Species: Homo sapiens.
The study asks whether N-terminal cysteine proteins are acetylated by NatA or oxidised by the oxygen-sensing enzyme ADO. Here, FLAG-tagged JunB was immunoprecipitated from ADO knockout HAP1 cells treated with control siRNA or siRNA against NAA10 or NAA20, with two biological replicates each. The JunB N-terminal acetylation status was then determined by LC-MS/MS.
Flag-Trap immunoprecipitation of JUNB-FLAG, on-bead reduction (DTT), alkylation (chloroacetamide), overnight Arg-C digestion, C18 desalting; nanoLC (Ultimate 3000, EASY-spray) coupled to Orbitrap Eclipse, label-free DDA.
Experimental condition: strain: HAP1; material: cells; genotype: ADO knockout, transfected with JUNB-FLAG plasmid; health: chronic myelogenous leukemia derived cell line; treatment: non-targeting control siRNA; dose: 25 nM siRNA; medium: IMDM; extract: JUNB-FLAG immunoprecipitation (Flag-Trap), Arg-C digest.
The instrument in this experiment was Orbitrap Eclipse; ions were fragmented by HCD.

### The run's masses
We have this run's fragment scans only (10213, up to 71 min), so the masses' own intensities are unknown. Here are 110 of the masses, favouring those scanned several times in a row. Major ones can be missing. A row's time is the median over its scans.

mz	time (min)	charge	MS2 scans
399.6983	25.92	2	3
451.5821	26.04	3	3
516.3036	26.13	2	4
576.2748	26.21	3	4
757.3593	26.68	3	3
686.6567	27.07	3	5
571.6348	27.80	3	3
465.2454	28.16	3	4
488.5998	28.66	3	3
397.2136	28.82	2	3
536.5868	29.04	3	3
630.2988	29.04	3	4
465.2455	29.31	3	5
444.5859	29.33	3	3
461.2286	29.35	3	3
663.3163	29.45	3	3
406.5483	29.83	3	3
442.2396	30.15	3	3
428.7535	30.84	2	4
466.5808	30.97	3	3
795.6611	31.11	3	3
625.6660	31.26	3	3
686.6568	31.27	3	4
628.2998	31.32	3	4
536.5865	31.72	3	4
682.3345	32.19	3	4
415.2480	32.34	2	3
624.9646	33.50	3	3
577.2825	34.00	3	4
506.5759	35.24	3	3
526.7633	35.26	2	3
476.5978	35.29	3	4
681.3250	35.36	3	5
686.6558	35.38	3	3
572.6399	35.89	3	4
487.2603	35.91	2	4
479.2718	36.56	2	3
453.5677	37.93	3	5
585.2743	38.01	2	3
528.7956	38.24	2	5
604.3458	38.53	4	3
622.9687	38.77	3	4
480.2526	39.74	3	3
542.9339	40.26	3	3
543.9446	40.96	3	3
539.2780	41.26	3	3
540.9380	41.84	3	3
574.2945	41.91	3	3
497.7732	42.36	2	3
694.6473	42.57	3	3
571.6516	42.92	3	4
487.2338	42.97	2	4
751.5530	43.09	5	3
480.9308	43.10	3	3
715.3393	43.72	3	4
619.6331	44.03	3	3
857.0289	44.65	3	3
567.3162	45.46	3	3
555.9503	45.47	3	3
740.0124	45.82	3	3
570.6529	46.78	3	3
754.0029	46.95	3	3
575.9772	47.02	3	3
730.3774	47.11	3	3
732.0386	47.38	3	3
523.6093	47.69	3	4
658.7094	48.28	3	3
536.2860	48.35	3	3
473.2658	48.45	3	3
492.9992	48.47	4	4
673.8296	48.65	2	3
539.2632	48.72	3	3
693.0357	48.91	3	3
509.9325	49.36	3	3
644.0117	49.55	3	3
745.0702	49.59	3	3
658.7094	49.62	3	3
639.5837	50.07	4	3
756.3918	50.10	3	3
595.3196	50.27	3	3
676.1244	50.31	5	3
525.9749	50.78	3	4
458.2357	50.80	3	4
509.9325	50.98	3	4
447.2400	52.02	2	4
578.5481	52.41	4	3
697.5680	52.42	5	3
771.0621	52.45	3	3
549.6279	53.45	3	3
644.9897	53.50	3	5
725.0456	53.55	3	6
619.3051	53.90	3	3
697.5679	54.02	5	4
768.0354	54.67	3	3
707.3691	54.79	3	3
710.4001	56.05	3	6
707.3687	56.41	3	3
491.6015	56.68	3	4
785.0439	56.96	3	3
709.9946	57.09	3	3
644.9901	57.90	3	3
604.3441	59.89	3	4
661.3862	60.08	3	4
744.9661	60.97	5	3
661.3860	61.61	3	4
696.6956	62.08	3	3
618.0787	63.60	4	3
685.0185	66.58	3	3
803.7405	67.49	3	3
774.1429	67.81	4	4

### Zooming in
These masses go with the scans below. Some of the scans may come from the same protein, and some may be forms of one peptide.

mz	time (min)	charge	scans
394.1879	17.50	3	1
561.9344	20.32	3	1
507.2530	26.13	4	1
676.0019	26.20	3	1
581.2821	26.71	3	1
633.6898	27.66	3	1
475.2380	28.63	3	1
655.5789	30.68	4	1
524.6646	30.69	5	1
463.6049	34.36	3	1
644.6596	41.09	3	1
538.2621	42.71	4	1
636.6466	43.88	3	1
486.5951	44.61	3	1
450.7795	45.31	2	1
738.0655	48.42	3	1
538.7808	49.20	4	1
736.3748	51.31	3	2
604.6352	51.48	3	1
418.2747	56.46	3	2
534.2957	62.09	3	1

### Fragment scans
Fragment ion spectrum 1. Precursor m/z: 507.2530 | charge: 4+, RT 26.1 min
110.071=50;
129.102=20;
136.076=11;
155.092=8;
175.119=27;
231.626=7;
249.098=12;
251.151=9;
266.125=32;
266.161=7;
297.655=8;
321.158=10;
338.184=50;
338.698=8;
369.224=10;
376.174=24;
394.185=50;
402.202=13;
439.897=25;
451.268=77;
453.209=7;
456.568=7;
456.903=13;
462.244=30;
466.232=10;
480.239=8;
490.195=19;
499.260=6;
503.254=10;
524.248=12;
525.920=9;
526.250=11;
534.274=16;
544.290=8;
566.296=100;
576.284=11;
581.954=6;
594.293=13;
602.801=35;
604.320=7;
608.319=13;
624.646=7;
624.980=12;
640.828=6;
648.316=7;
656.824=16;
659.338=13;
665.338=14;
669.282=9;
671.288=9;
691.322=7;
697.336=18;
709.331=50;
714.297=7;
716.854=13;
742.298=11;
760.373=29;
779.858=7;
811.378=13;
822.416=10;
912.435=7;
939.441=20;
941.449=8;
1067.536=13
ID: HQQLSDLHKQNMDIYR (prob. 0.99)
Assignments: 566.296 y4; 451.268 y3; 394.185 b3; 110.071 imm. H; 338.184 y2; 709.331 b6; 602.801 y9^2; 266.125 b2; 760.373 y12^2; 175.119 y1; 439.897 y10^3; 376.174 b3-H2O; 939.441 y7; 697.336 y5; 534.274 y8^2; 656.824 b11-NH3^2; 665.338 b11^2; 811.378 y6; 402.202 y9^3; 659.338 y10^2; 1067.536 y8; 716.854 y11^2; 608.319 b10^2; 249.098 b2-NH3; 526.250 b13^3+i; 576.284 b5-H2O; 136.076 imm. Y; 822.416 b7; 321.158 y2-NH3; 525.920 b13^3; 251.151 int LH; 480.239 b8^2; 544.290 b9^2; 297.655 b5^2; 266.161 int HK; 453.209 int SDLH; 691.322 b6-H2O; 779.858 b13-NH3^2

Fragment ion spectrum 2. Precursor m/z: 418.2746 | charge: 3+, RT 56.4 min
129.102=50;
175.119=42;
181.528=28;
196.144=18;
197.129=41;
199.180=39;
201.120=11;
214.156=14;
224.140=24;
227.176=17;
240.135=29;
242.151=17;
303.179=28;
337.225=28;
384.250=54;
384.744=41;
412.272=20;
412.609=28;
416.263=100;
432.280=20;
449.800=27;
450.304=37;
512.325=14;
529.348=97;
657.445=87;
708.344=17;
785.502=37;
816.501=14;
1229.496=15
ID: QLLLQKLLQR (prob. 0.99)
Assignments: 416.263 y3; 529.348 y4; 657.445 y5; 175.119 y1; 384.744 y6-NH3^2; 199.180 int LL-CO; 785.502 y6; 412.609 precursor-H2O^3+i; 337.225 b3-H2O; 303.179 y2; 449.800 y7^2; 224.140 b2-H2O; 412.272 precursor-H2O^3; 227.176 int LL; 242.151 b2; 214.156 a2; 512.325 y4-NH3

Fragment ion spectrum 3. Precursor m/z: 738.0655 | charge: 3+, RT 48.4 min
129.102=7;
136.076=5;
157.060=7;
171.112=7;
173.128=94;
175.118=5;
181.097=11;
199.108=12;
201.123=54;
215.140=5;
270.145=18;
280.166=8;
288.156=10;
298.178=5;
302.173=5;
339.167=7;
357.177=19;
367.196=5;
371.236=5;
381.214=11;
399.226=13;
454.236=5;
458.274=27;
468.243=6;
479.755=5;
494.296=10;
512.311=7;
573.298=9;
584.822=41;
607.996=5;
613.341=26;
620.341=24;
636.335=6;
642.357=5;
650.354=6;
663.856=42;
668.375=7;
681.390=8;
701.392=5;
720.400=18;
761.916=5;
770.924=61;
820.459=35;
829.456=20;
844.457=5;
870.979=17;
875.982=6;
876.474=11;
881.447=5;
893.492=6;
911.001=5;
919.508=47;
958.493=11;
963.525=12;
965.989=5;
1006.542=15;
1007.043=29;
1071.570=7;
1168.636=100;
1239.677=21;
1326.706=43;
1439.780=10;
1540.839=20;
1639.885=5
ID: SLSSPTVTLSAPLEGAKDSPVR (prob. 0.99)
Assignments: 1168.636 y11; 173.128 a2; 770.924 y15^2; 201.123 b2; 919.508 y18^2; 1326.706 y13; 663.856 y13^2; 584.822 y11^2; 820.459 b17^2; 1007.043 y20^2+i; 458.274 y4; 620.341 y12^2; 1239.677 y12; 829.456 y8; 1540.839 y15; 357.177 b4-H2O; 270.145 b3-H2O; 720.400 y14^2; 870.979 y17^2; 1006.542 y20^2; 399.226 int PTVT; 199.108 int PT; 958.493 y9; 181.097 int PT-H2O; 288.156 b3; 1439.780 y14; 573.298 b6; 280.166 int PTV-H2O; 512.311 int PTVTL; 171.112 int PT-CO; 1071.570 y10; 468.243 int PLEGA; 302.173 int TVT; 215.140 int TL; 454.236 b5-H2O; 1639.885 b17; 911.001 y18-NH3^2; 298.178 int PTV; 701.392 y6; 761.916 y15-H2O^2; 371.236 y3; 175.118 y1; 479.755 y9^2

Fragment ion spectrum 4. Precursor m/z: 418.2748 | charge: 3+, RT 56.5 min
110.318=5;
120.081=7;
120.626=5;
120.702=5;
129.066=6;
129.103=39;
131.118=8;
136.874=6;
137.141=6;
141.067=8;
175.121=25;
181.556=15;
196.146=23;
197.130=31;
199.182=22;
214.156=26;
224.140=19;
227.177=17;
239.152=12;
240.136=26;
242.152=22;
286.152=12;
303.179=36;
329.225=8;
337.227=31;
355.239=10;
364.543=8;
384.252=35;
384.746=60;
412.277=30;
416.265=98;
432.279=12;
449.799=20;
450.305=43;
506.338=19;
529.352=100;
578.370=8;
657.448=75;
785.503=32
Same precursor as scan 2 and at about the same time. Recurring here: that scan's b2, y1, y2, y3, y4, y5, y6 and y7^2.
ID: QLLLQKLLQR (prob. 0.99)
Assignments: 529.352 y4; 416.265 y3; 657.448 y5; 384.746 y6-NH3^2; 450.305 b4-H2O; 303.179 y2; 785.503 y6; 337.227 b3-H2O; 412.277 precursor-H2O^3; 214.156 a2; 175.121 y1; 199.182 int LL-CO; 242.152 b2; 449.799 y7^2; 224.140 b2-H2O; 506.338 y8^2; 227.177 int LL; 286.152 y2-NH3; 355.239 b3; 329.225 y5^2; 578.370 b5-H2O

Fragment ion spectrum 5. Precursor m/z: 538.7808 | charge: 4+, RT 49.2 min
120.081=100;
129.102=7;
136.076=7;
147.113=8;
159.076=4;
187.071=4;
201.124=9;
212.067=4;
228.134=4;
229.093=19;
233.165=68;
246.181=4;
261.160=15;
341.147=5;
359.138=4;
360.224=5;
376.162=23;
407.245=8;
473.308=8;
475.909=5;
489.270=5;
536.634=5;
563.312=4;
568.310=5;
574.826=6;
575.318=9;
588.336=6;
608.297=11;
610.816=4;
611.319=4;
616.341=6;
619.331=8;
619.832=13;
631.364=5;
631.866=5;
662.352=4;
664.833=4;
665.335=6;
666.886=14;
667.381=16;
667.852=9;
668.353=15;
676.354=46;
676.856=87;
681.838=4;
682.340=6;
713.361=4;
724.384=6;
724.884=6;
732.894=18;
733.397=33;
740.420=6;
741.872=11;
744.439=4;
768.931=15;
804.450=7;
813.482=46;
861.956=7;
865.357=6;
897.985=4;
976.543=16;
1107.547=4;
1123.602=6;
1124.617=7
ID: ESAAADAGFALFEKKGALAER (prob. 0.90)
Assignments: 120.081 imm. F; 768.931 y14^2; 666.886 y12^2; 861.956 y16^2; 804.450 y15^2; 740.420 y13^2; 616.341 y6; 574.826 y10^2; 631.866 y11^2+i; 631.364 y11^2; 536.634 y15^3; 341.147 b4-H2O; 744.439 y7

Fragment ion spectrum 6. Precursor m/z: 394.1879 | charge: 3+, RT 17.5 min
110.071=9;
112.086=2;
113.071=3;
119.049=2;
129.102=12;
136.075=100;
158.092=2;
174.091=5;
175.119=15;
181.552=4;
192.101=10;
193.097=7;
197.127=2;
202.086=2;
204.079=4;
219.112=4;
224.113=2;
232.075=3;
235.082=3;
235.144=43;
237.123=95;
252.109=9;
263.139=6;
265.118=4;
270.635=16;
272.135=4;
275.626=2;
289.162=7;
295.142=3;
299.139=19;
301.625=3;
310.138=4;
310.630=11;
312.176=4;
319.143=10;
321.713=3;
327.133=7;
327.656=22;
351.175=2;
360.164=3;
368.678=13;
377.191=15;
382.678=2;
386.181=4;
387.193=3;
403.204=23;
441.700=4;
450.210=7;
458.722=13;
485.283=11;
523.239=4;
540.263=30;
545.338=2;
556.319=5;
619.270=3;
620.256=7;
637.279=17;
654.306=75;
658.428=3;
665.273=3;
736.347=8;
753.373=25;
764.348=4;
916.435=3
ID: TYYVNHNNR (prob. 0.99)
Assignments: 136.075 imm. Y; 237.123 a2; 654.306 y5; 235.144 int YV-CO; 540.263 y4; 753.373 y6; 403.204 y3; 327.656 y5^2; 299.139 int YY-CO; 637.279 y5-NH3; 270.635 y4^2; 377.191 y6^2; 175.119 y1; 368.678 y6-NH3^2; 458.722 y7^2; 319.143 y5-NH3^2; 110.071 imm. H; 252.109 int NH; 736.347 y6-NH3; 289.162 y2; 327.133 int YY; 450.210 y7-NH3^2; 263.139 int YV; 523.239 y4-NH3; 272.135 y2-NH3; 386.181 y3-NH3; 265.118 b2; 916.435 y7; 351.175 int VNH; 224.113 int NH-CO; 112.086 imm. R-NH3; 158.092 y1-NH3

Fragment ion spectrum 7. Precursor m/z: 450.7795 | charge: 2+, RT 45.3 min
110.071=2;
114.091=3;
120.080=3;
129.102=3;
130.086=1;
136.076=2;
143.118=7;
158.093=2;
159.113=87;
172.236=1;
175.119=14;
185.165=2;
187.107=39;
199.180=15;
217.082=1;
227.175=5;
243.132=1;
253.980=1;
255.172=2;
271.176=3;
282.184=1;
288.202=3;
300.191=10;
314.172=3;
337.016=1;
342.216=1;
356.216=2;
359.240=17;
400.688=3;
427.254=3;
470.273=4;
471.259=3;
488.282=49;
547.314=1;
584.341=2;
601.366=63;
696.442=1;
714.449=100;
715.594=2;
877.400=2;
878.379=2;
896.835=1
ID: SVLLEAIR (prob. 0.99)
Assignments: 714.449 y6; 159.113 a2; 601.366 y5; 488.282 y4; 187.107 b2; 359.240 y3; 199.180 int LL-CO; 175.119 y1; 300.191 b3; 227.175 int LL; 470.273 y4-H2O; 271.176 y2-NH3; 471.259 y4-NH3; 427.254 int LLEA; 314.172 int LEA; 288.202 y2; 356.216 int LLE; 158.093 y1-NH3; 584.341 y5-NH3; 696.442 y6-H2O; 243.132 int LE; 342.216 y3-NH3; 282.184 b3-H2O

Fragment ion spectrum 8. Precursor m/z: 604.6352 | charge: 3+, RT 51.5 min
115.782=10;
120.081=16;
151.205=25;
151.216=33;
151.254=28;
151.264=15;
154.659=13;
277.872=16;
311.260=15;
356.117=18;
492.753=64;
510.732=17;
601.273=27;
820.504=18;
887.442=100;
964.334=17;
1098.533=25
ID: QQIAC[Carbamidomethyl]IGGPPNIC[Carbamidomethyl]LDR (prob. 0.90)
Assignments: 887.442 y7; 492.753 y8^2; 601.273 b5; 1098.533 y10

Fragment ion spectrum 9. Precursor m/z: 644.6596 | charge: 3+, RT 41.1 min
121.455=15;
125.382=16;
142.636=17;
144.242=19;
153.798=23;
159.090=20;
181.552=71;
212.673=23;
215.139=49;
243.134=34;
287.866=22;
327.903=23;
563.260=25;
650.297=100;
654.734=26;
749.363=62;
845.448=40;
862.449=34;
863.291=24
ID: IEEWKQQQLVSGMAER (prob. 0.90)
Assignments: 650.297 y6; 749.363 y7; 215.139 a2; 243.134 b2; 862.449 y8; 563.260 y5; 159.090 imm. W

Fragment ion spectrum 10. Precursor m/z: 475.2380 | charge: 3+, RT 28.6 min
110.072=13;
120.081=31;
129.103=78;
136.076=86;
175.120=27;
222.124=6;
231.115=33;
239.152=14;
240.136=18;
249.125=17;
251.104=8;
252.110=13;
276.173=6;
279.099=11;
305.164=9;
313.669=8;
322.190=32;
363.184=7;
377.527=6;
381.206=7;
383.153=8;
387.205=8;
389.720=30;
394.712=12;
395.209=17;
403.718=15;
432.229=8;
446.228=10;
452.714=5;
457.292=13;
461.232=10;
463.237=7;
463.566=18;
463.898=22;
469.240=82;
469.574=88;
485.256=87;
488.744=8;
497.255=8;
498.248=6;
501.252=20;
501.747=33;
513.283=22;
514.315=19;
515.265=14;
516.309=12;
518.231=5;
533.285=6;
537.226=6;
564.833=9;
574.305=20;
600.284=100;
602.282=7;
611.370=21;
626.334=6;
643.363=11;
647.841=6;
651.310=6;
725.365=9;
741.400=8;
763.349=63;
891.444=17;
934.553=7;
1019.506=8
ID: EFKQKYDYFR (prob. 0.99)
Assignments: 600.284 y4; 469.574 precursor-H2O^3+i; 485.256 y3; 136.076 imm. Y; 469.240 precursor-H2O^3; 763.349 y5; 501.747 y7-NH3^2; 322.190 y2; 120.081 imm. F; 175.120 y1; 501.252 y7-H2O^2; 574.305 y8^2; 249.125 a2; 891.444 y6; 403.718 b6-H2O^2; 515.265 b4-H2O; 643.363 b5-H2O; 279.099 int YD; 461.232 b7-H2O^2; 446.228 y6^2; 305.164 y2-NH3; 432.229 y9^3; 387.205 b3-H2O; 251.104 int YD-CO; 1019.506 y7; 276.173 int FK; 647.841 y9^2

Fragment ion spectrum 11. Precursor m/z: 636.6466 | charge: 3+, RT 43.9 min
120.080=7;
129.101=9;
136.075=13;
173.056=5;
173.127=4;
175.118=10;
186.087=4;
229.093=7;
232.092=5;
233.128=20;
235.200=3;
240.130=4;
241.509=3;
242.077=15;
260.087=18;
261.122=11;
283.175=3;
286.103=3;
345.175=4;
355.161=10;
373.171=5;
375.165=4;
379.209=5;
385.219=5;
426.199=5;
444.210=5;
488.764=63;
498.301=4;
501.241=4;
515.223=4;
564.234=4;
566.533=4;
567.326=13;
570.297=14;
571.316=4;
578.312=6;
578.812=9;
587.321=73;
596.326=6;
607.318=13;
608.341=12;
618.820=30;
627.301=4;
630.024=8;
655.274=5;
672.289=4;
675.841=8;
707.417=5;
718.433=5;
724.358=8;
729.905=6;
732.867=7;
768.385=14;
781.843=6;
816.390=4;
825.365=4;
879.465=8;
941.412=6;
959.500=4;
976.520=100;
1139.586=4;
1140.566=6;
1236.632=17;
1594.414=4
ID: DGSLANNPYPGDVTKFGR (prob. 0.99)
Assignments: 976.520 y9; 488.764 y9^2; 618.820 y11^2; 233.128 int PY-CO; 260.087 b3; 1236.632 y11; 242.077 b3-H2O; 570.297 y10^2; 768.385 y14^2; 136.075 imm. Y; 608.341 y5; 261.122 int PY; 355.161 b4-H2O; 175.118 y1; 879.465 y8; 724.358 y13-NH3^2; 675.841 y12^2; 229.093 int NN; 732.867 y13^2; 120.080 imm. F; 373.171 b4; 379.209 y3; 426.199 b5-H2O; 707.417 y6; 173.056 b2; 232.092 a3; 655.274 b7-NH3; 444.210 b5; 959.500 y9-NH3; 1139.586 y10; 375.165 int NPY; 345.175 a4; 672.289 b7; 186.087 int AN

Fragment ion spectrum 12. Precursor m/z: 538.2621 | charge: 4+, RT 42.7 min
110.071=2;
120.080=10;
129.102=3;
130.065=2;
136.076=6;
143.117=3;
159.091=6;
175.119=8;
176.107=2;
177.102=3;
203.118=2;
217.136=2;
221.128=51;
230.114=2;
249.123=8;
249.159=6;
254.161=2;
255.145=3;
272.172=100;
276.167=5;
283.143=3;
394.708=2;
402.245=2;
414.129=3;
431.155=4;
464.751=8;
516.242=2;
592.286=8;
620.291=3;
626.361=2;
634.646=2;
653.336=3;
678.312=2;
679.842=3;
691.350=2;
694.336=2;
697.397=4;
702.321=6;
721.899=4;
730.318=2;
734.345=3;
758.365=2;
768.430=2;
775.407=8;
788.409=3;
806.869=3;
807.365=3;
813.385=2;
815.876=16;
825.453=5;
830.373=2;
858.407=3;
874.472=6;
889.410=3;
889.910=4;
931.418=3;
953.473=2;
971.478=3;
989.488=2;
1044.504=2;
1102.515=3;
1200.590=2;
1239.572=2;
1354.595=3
ID: TFYIDHNSKITQWEDPR (prob. 0.99)
Assignments: 272.172 y2; 221.128 a2; 120.080 imm. F; 249.123 b2; 175.119 y1; 702.321 y5; 136.076 imm. Y; 159.091 imm. W; 431.155 int WED; 255.145 y2-NH3; 931.418 y7; 813.385 y13^2; 230.114 int TQ; 254.161 y2-H2O; 634.646 y15^3; 516.242 y4; 830.373 y6; 110.071 imm. H; 1044.504 y8

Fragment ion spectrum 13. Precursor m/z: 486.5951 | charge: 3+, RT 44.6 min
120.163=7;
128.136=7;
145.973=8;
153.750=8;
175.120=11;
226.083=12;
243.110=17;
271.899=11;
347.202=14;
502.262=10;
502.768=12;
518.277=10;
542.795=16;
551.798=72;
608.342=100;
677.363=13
ID: NQLVRELEEATR (prob. 0.90)
Assignments: 608.342 y10^2; 551.798 y9^2; 243.110 b2; 542.795 y9-H2O^2; 347.202 y3; 502.768 y8^2+i; 226.083 b2-NH3; 175.120 y1; 502.262 y8^2

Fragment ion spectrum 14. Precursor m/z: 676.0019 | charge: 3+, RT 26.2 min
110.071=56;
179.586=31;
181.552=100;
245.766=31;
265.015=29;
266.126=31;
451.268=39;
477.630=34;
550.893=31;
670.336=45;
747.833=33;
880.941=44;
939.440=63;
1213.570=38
The same neutral mass as scan 1, at another charge and at about the same time. The peaks in common include scan 1's b2, y3 and y7.
ID: HQQLSDLHKQNMDIYR (prob. 0.60)
Assignments: 939.440 y7; 110.071 imm. H; 670.336 precursor-NH3^3; 880.941 y14^2; 451.268 y3; 266.126 b2

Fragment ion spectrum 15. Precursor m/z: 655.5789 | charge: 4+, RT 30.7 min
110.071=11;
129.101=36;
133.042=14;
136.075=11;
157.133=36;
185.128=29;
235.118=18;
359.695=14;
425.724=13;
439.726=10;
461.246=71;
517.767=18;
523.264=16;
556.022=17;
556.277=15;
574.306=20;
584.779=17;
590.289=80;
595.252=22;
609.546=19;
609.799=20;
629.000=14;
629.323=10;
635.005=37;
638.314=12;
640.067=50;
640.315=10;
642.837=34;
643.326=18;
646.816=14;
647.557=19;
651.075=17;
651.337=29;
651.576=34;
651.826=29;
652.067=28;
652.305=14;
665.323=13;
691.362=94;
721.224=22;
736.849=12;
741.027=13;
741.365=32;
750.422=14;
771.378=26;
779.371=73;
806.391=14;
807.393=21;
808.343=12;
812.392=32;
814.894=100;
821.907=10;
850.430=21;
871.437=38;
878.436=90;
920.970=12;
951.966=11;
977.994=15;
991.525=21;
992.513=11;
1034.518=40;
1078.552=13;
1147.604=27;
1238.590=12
ID: ALVDHENVISC[Carbamidomethyl]PHLGASTKEAQSR (prob. 0.99)
Assignments: 814.894 y15^2; 691.362 y13^2; 878.436 b8; 590.289 y5; 779.371 b7; 461.246 y4; 1034.518 y10; 871.437 y16^2; 157.133 a2; 642.837 y12^2; 812.392 y22^3; 741.365 y20^3+i; 185.128 b2; 1147.604 y11; 771.378 y14^2; 991.525 b9; 609.799 y22^4+i; 574.306 y11^2; 609.546 y22^4; 235.118 int PH; 517.767 y10^2; 651.075 precursor-H2O^4; 584.779 y21^4; 977.994 y18^2; 806.391 y15-NH3^2; 359.695 y6^2; 133.042 imm. C(cam); 665.323 b6; 741.027 y20^3; 1078.552 b10; 736.849 b13^2; 1238.590 b11; 920.970 y17^2; 110.071 imm. H; 821.907 b15^2; 439.726 b8^2

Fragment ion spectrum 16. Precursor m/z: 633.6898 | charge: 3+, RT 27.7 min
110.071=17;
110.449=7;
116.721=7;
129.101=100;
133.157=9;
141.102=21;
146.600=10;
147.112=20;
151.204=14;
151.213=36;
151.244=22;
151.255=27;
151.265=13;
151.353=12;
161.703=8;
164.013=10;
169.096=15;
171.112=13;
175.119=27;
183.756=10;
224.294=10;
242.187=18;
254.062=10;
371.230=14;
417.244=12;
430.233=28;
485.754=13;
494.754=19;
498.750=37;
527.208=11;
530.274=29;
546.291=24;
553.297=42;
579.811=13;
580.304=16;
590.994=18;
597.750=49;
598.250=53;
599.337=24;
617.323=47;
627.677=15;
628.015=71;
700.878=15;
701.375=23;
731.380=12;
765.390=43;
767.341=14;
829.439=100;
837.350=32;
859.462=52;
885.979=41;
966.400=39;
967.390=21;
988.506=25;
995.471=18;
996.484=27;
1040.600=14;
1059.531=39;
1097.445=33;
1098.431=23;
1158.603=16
ID: KLKELEVAEGGKAELER (prob. 0.99)
Assignments: 829.439 y15^2; 628.015 precursor-NH3^3; 859.462 y8; 617.323 y5; 765.390 y14^2; 553.297 y15^3; 885.979 y16^2; 1059.531 y10; 530.274 y10^2; 430.233 y8^2; 175.119 y1; 988.506 y9; 546.291 y4; 701.375 y13^2+i; 494.754 y9^2; 590.994 y16^3; 242.187 b2; 1158.603 y11; 700.878 y13^2; 627.677 precursor-H2O^3; 1040.600 b9; 371.230 b6^2; 485.754 y9-H2O^2; 579.811 y11^2; 171.112 int VA; 417.244 y3

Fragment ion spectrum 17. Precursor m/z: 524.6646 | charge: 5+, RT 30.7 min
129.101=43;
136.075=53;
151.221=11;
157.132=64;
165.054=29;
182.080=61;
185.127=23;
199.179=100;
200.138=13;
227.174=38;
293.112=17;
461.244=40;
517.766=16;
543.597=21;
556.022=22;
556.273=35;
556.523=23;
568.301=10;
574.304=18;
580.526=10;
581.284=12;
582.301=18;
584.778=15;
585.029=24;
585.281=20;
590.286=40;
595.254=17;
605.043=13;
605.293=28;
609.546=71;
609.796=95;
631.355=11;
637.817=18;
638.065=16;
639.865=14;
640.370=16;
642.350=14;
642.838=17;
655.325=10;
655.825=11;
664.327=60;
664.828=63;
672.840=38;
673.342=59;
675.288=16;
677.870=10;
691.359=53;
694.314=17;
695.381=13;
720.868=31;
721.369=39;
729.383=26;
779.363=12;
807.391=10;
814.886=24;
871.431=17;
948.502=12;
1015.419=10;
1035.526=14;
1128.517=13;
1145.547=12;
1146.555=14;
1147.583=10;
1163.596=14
Same neutral mass as scan 15, at another charge and at about the same time. Recurring here: that scan's y4, y5, y10^2, y11^2, y12^2, y13^2, y15^2 and y16^2.
ID: ALVDHENVISC[Carbamidomethyl]PHLGASTKEAQSR (prob. 0.90)
Assignments: 157.132 a2; 691.359 y13^2; 590.286 y5; 461.244 y4; 814.886 y15^2; 185.127 b2; 543.597 y15^3; 574.304 y11^2; 642.838 y12^2; 871.431 y16^2; 517.766 y10^2; 581.284 y16^3; 779.363 b7

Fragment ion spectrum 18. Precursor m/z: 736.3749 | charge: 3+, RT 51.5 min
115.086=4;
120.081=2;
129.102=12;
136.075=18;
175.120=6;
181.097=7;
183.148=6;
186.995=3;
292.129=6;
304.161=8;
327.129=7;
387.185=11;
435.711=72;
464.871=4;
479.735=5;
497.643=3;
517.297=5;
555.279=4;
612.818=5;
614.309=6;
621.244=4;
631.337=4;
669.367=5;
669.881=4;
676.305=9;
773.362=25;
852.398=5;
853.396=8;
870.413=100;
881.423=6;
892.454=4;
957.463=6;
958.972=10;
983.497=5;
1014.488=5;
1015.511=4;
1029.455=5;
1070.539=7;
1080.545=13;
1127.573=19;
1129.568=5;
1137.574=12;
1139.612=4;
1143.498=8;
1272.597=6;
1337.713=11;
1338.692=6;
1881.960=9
ID: SKTSLNPNDLGPLPPGWEER (prob. 0.99)
Assignments: 870.413 y7; 435.711 y7^2; 773.362 y6; 1127.573 b11; 1080.545 y9; 1137.574 y10; 1337.713 b13; 387.185 y6^2; 676.305 y5; 853.396 y7-NH3; 304.161 y2; 327.129 int PND; 1070.539 b10; 957.463 b9; 175.120 y1; 614.309 b6-NH3; 612.818 b12^2; 517.297 b5; 983.497 y8; 852.398 y7-H2O; 669.367 b13^2; 631.337 b6; 555.279 b11-H2O^2

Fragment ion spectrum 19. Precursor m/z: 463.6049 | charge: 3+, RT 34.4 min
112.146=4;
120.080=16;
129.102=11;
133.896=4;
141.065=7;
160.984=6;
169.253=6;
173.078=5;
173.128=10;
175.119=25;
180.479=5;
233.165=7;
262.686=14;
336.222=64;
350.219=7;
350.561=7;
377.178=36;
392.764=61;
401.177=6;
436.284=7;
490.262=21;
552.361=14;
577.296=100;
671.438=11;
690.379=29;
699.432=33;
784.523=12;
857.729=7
ID: RPKGLFISISDR (prob. 0.99)
Assignments: 577.296 y5; 377.178 y3; 699.432 b6; 690.379 y6; 175.119 y1; 490.262 y4; 120.080 imm. F; 552.361 b5; 671.438 a6; 350.219 b6^2

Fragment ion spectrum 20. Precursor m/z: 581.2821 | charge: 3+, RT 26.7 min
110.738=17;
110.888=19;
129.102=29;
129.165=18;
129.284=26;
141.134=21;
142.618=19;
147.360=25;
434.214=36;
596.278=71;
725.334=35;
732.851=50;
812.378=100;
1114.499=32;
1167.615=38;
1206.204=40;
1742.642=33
ID: SKTFSPGPQSQYVC[Carbamidomethyl]R (prob. 0.90)
Assignments: 812.378 y6; 596.278 y10^2; 434.214 y3; 725.334 y5

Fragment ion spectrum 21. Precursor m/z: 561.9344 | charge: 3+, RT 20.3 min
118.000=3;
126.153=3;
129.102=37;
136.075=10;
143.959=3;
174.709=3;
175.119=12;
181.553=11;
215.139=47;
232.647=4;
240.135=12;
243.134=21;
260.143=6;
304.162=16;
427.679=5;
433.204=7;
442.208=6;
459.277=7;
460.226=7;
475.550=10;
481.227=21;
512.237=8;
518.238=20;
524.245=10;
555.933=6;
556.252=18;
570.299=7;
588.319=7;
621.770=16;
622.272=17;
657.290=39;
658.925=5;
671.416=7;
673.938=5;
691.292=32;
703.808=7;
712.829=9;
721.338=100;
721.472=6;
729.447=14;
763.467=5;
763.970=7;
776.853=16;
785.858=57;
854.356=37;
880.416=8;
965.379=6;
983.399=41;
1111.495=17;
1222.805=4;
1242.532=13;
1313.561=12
ID: IEKAMKEYEEEER (prob. 0.99)
Assignments: 721.338 y11^2; 785.858 y12^2; 215.139 a2; 983.399 y7; 657.290 y10^2; 854.356 y6; 691.292 y5; 243.134 b2; 481.227 y11^3; 556.252 y8^2; 1111.495 y8; 622.272 y9^2+i; 304.162 y2; 621.770 y9^2; 776.853 y12-H2O^2; 1242.532 y9; 175.119 y1; 1313.561 y10; 136.075 imm. Y; 712.829 y11-NH3^2; 460.226 int EKAM; 459.277 int KAMK; 433.204 y3; 260.143 int MK; 965.379 y7-H2O; 555.933 precursor-H2O^3; 427.679 y6^2

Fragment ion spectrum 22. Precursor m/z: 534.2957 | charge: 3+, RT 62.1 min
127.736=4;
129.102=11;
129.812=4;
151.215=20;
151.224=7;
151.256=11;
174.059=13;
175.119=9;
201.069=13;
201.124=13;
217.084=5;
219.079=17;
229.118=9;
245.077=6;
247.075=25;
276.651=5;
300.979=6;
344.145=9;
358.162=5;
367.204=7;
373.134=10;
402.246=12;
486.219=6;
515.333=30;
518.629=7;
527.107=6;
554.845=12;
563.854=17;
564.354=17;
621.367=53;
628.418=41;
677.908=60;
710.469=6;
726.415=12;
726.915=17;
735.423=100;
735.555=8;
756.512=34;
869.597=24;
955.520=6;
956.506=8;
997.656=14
ID: MDLDEQLKILNLR (prob. 0.99)
Assignments: 735.423 y12^2; 677.908 y11^2; 621.367 y10^2; 628.418 y5; 756.512 y6; 515.333 y4; 247.075 b2; 869.597 y7; 726.915 y12-NH3^2; 564.354 y9^2+i; 219.079 a2; 563.854 y9^2; 997.656 y8; 201.124 int DL-CO; 402.246 y3; 726.415 y12-H2O^2; 554.845 y9-H2O^2; 373.134 int DEQ; 229.118 int DL; 344.145 int DLD; 175.119 y1; 486.219 int LDEQ; 245.077 int DE; 217.084 int DE-CO; 358.162 int LDE

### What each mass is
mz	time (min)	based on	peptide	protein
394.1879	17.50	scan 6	TYYVNHNNR	NEDD4L
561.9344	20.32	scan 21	IEKAMKEYEEEER	CDC37
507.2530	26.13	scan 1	HQQLSDLHKQNMDIYR	RBM5
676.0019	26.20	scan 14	HQQLSDLHKQNMDIYR (uncertain)	RBM5, if the peptide is right
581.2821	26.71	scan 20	SKTFSPGPQSQYVC[Carbamidomethyl]R	WWC1
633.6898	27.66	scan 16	KLKELEVAEGGKAELER	CDC37
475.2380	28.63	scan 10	EFKQKYDYFR	NEDD4L
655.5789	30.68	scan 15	ALVDHENVISC[Carbamidomethyl]PHLGASTKEAQSR	PHGDH
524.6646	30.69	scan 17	ALVDHENVISC[Carbamidomethyl]PHLGASTKEAQSR	PHGDH
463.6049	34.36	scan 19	RPKGLFISISDR	ME2
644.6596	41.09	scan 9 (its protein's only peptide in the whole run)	IEEWKQQQLVSGMAER	FNBP4 (rests on one peptide)
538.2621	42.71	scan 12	TFYIDHNSKITQWEDPR	NEDD4L
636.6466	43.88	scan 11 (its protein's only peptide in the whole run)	DGSLANNPYPGDVTKFGR	UBAP2 (rests on one peptide)
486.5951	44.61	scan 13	NQLVRELEEATR	WWC1
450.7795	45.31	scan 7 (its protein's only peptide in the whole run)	SVLLEAIR	WASF1 (rests on one peptide)
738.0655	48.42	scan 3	SLSSPTVTLSAPLEGAKDSPVR	NEDD4L
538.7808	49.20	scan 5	ESAAADAGFALFEKKGALAER	RBM5
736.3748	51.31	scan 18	SKTSLNPNDLGPLPPGWEER	NEDD4L
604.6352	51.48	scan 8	QQIAC[Carbamidomethyl]IGGPPNIC[Carbamidomethyl]LDR	STAT3
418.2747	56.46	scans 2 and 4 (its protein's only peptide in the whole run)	QLLLQKLLQR	DDX41 (rests on one peptide)
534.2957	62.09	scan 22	MDLDEQLKILNLR	SUPT5H

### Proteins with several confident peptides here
- Scans 1 and 5: 2 peptides of RNA-binding protein 5 (RBM5, P52756). These scans cover residues 575-595 and 665-680 of its 815 residues. Scan 14 may belong here too.
- Scans 3, 6, 10, 12 and 18: 5 peptides of E3 ubiquitin-protein ligase NEDD4-like (NEDD4L, Q96PU5). These scans cover residues 209-217, 446-467, 538-557, 564-580 and 596-605 of its 975 residues.
- Scans 13 and 20: 2 peptides of Protein KIBRA (WWC1, Q8IX03). These scans cover residues 403-414 and 927-941 of its 1113 residues.
- Scans 16 and 21: 2 peptides of Hsp90 co-chaperone Cdc37 (CDC37, Q16543). These scans cover residues 67-83 and 271-283 of its 378 residues.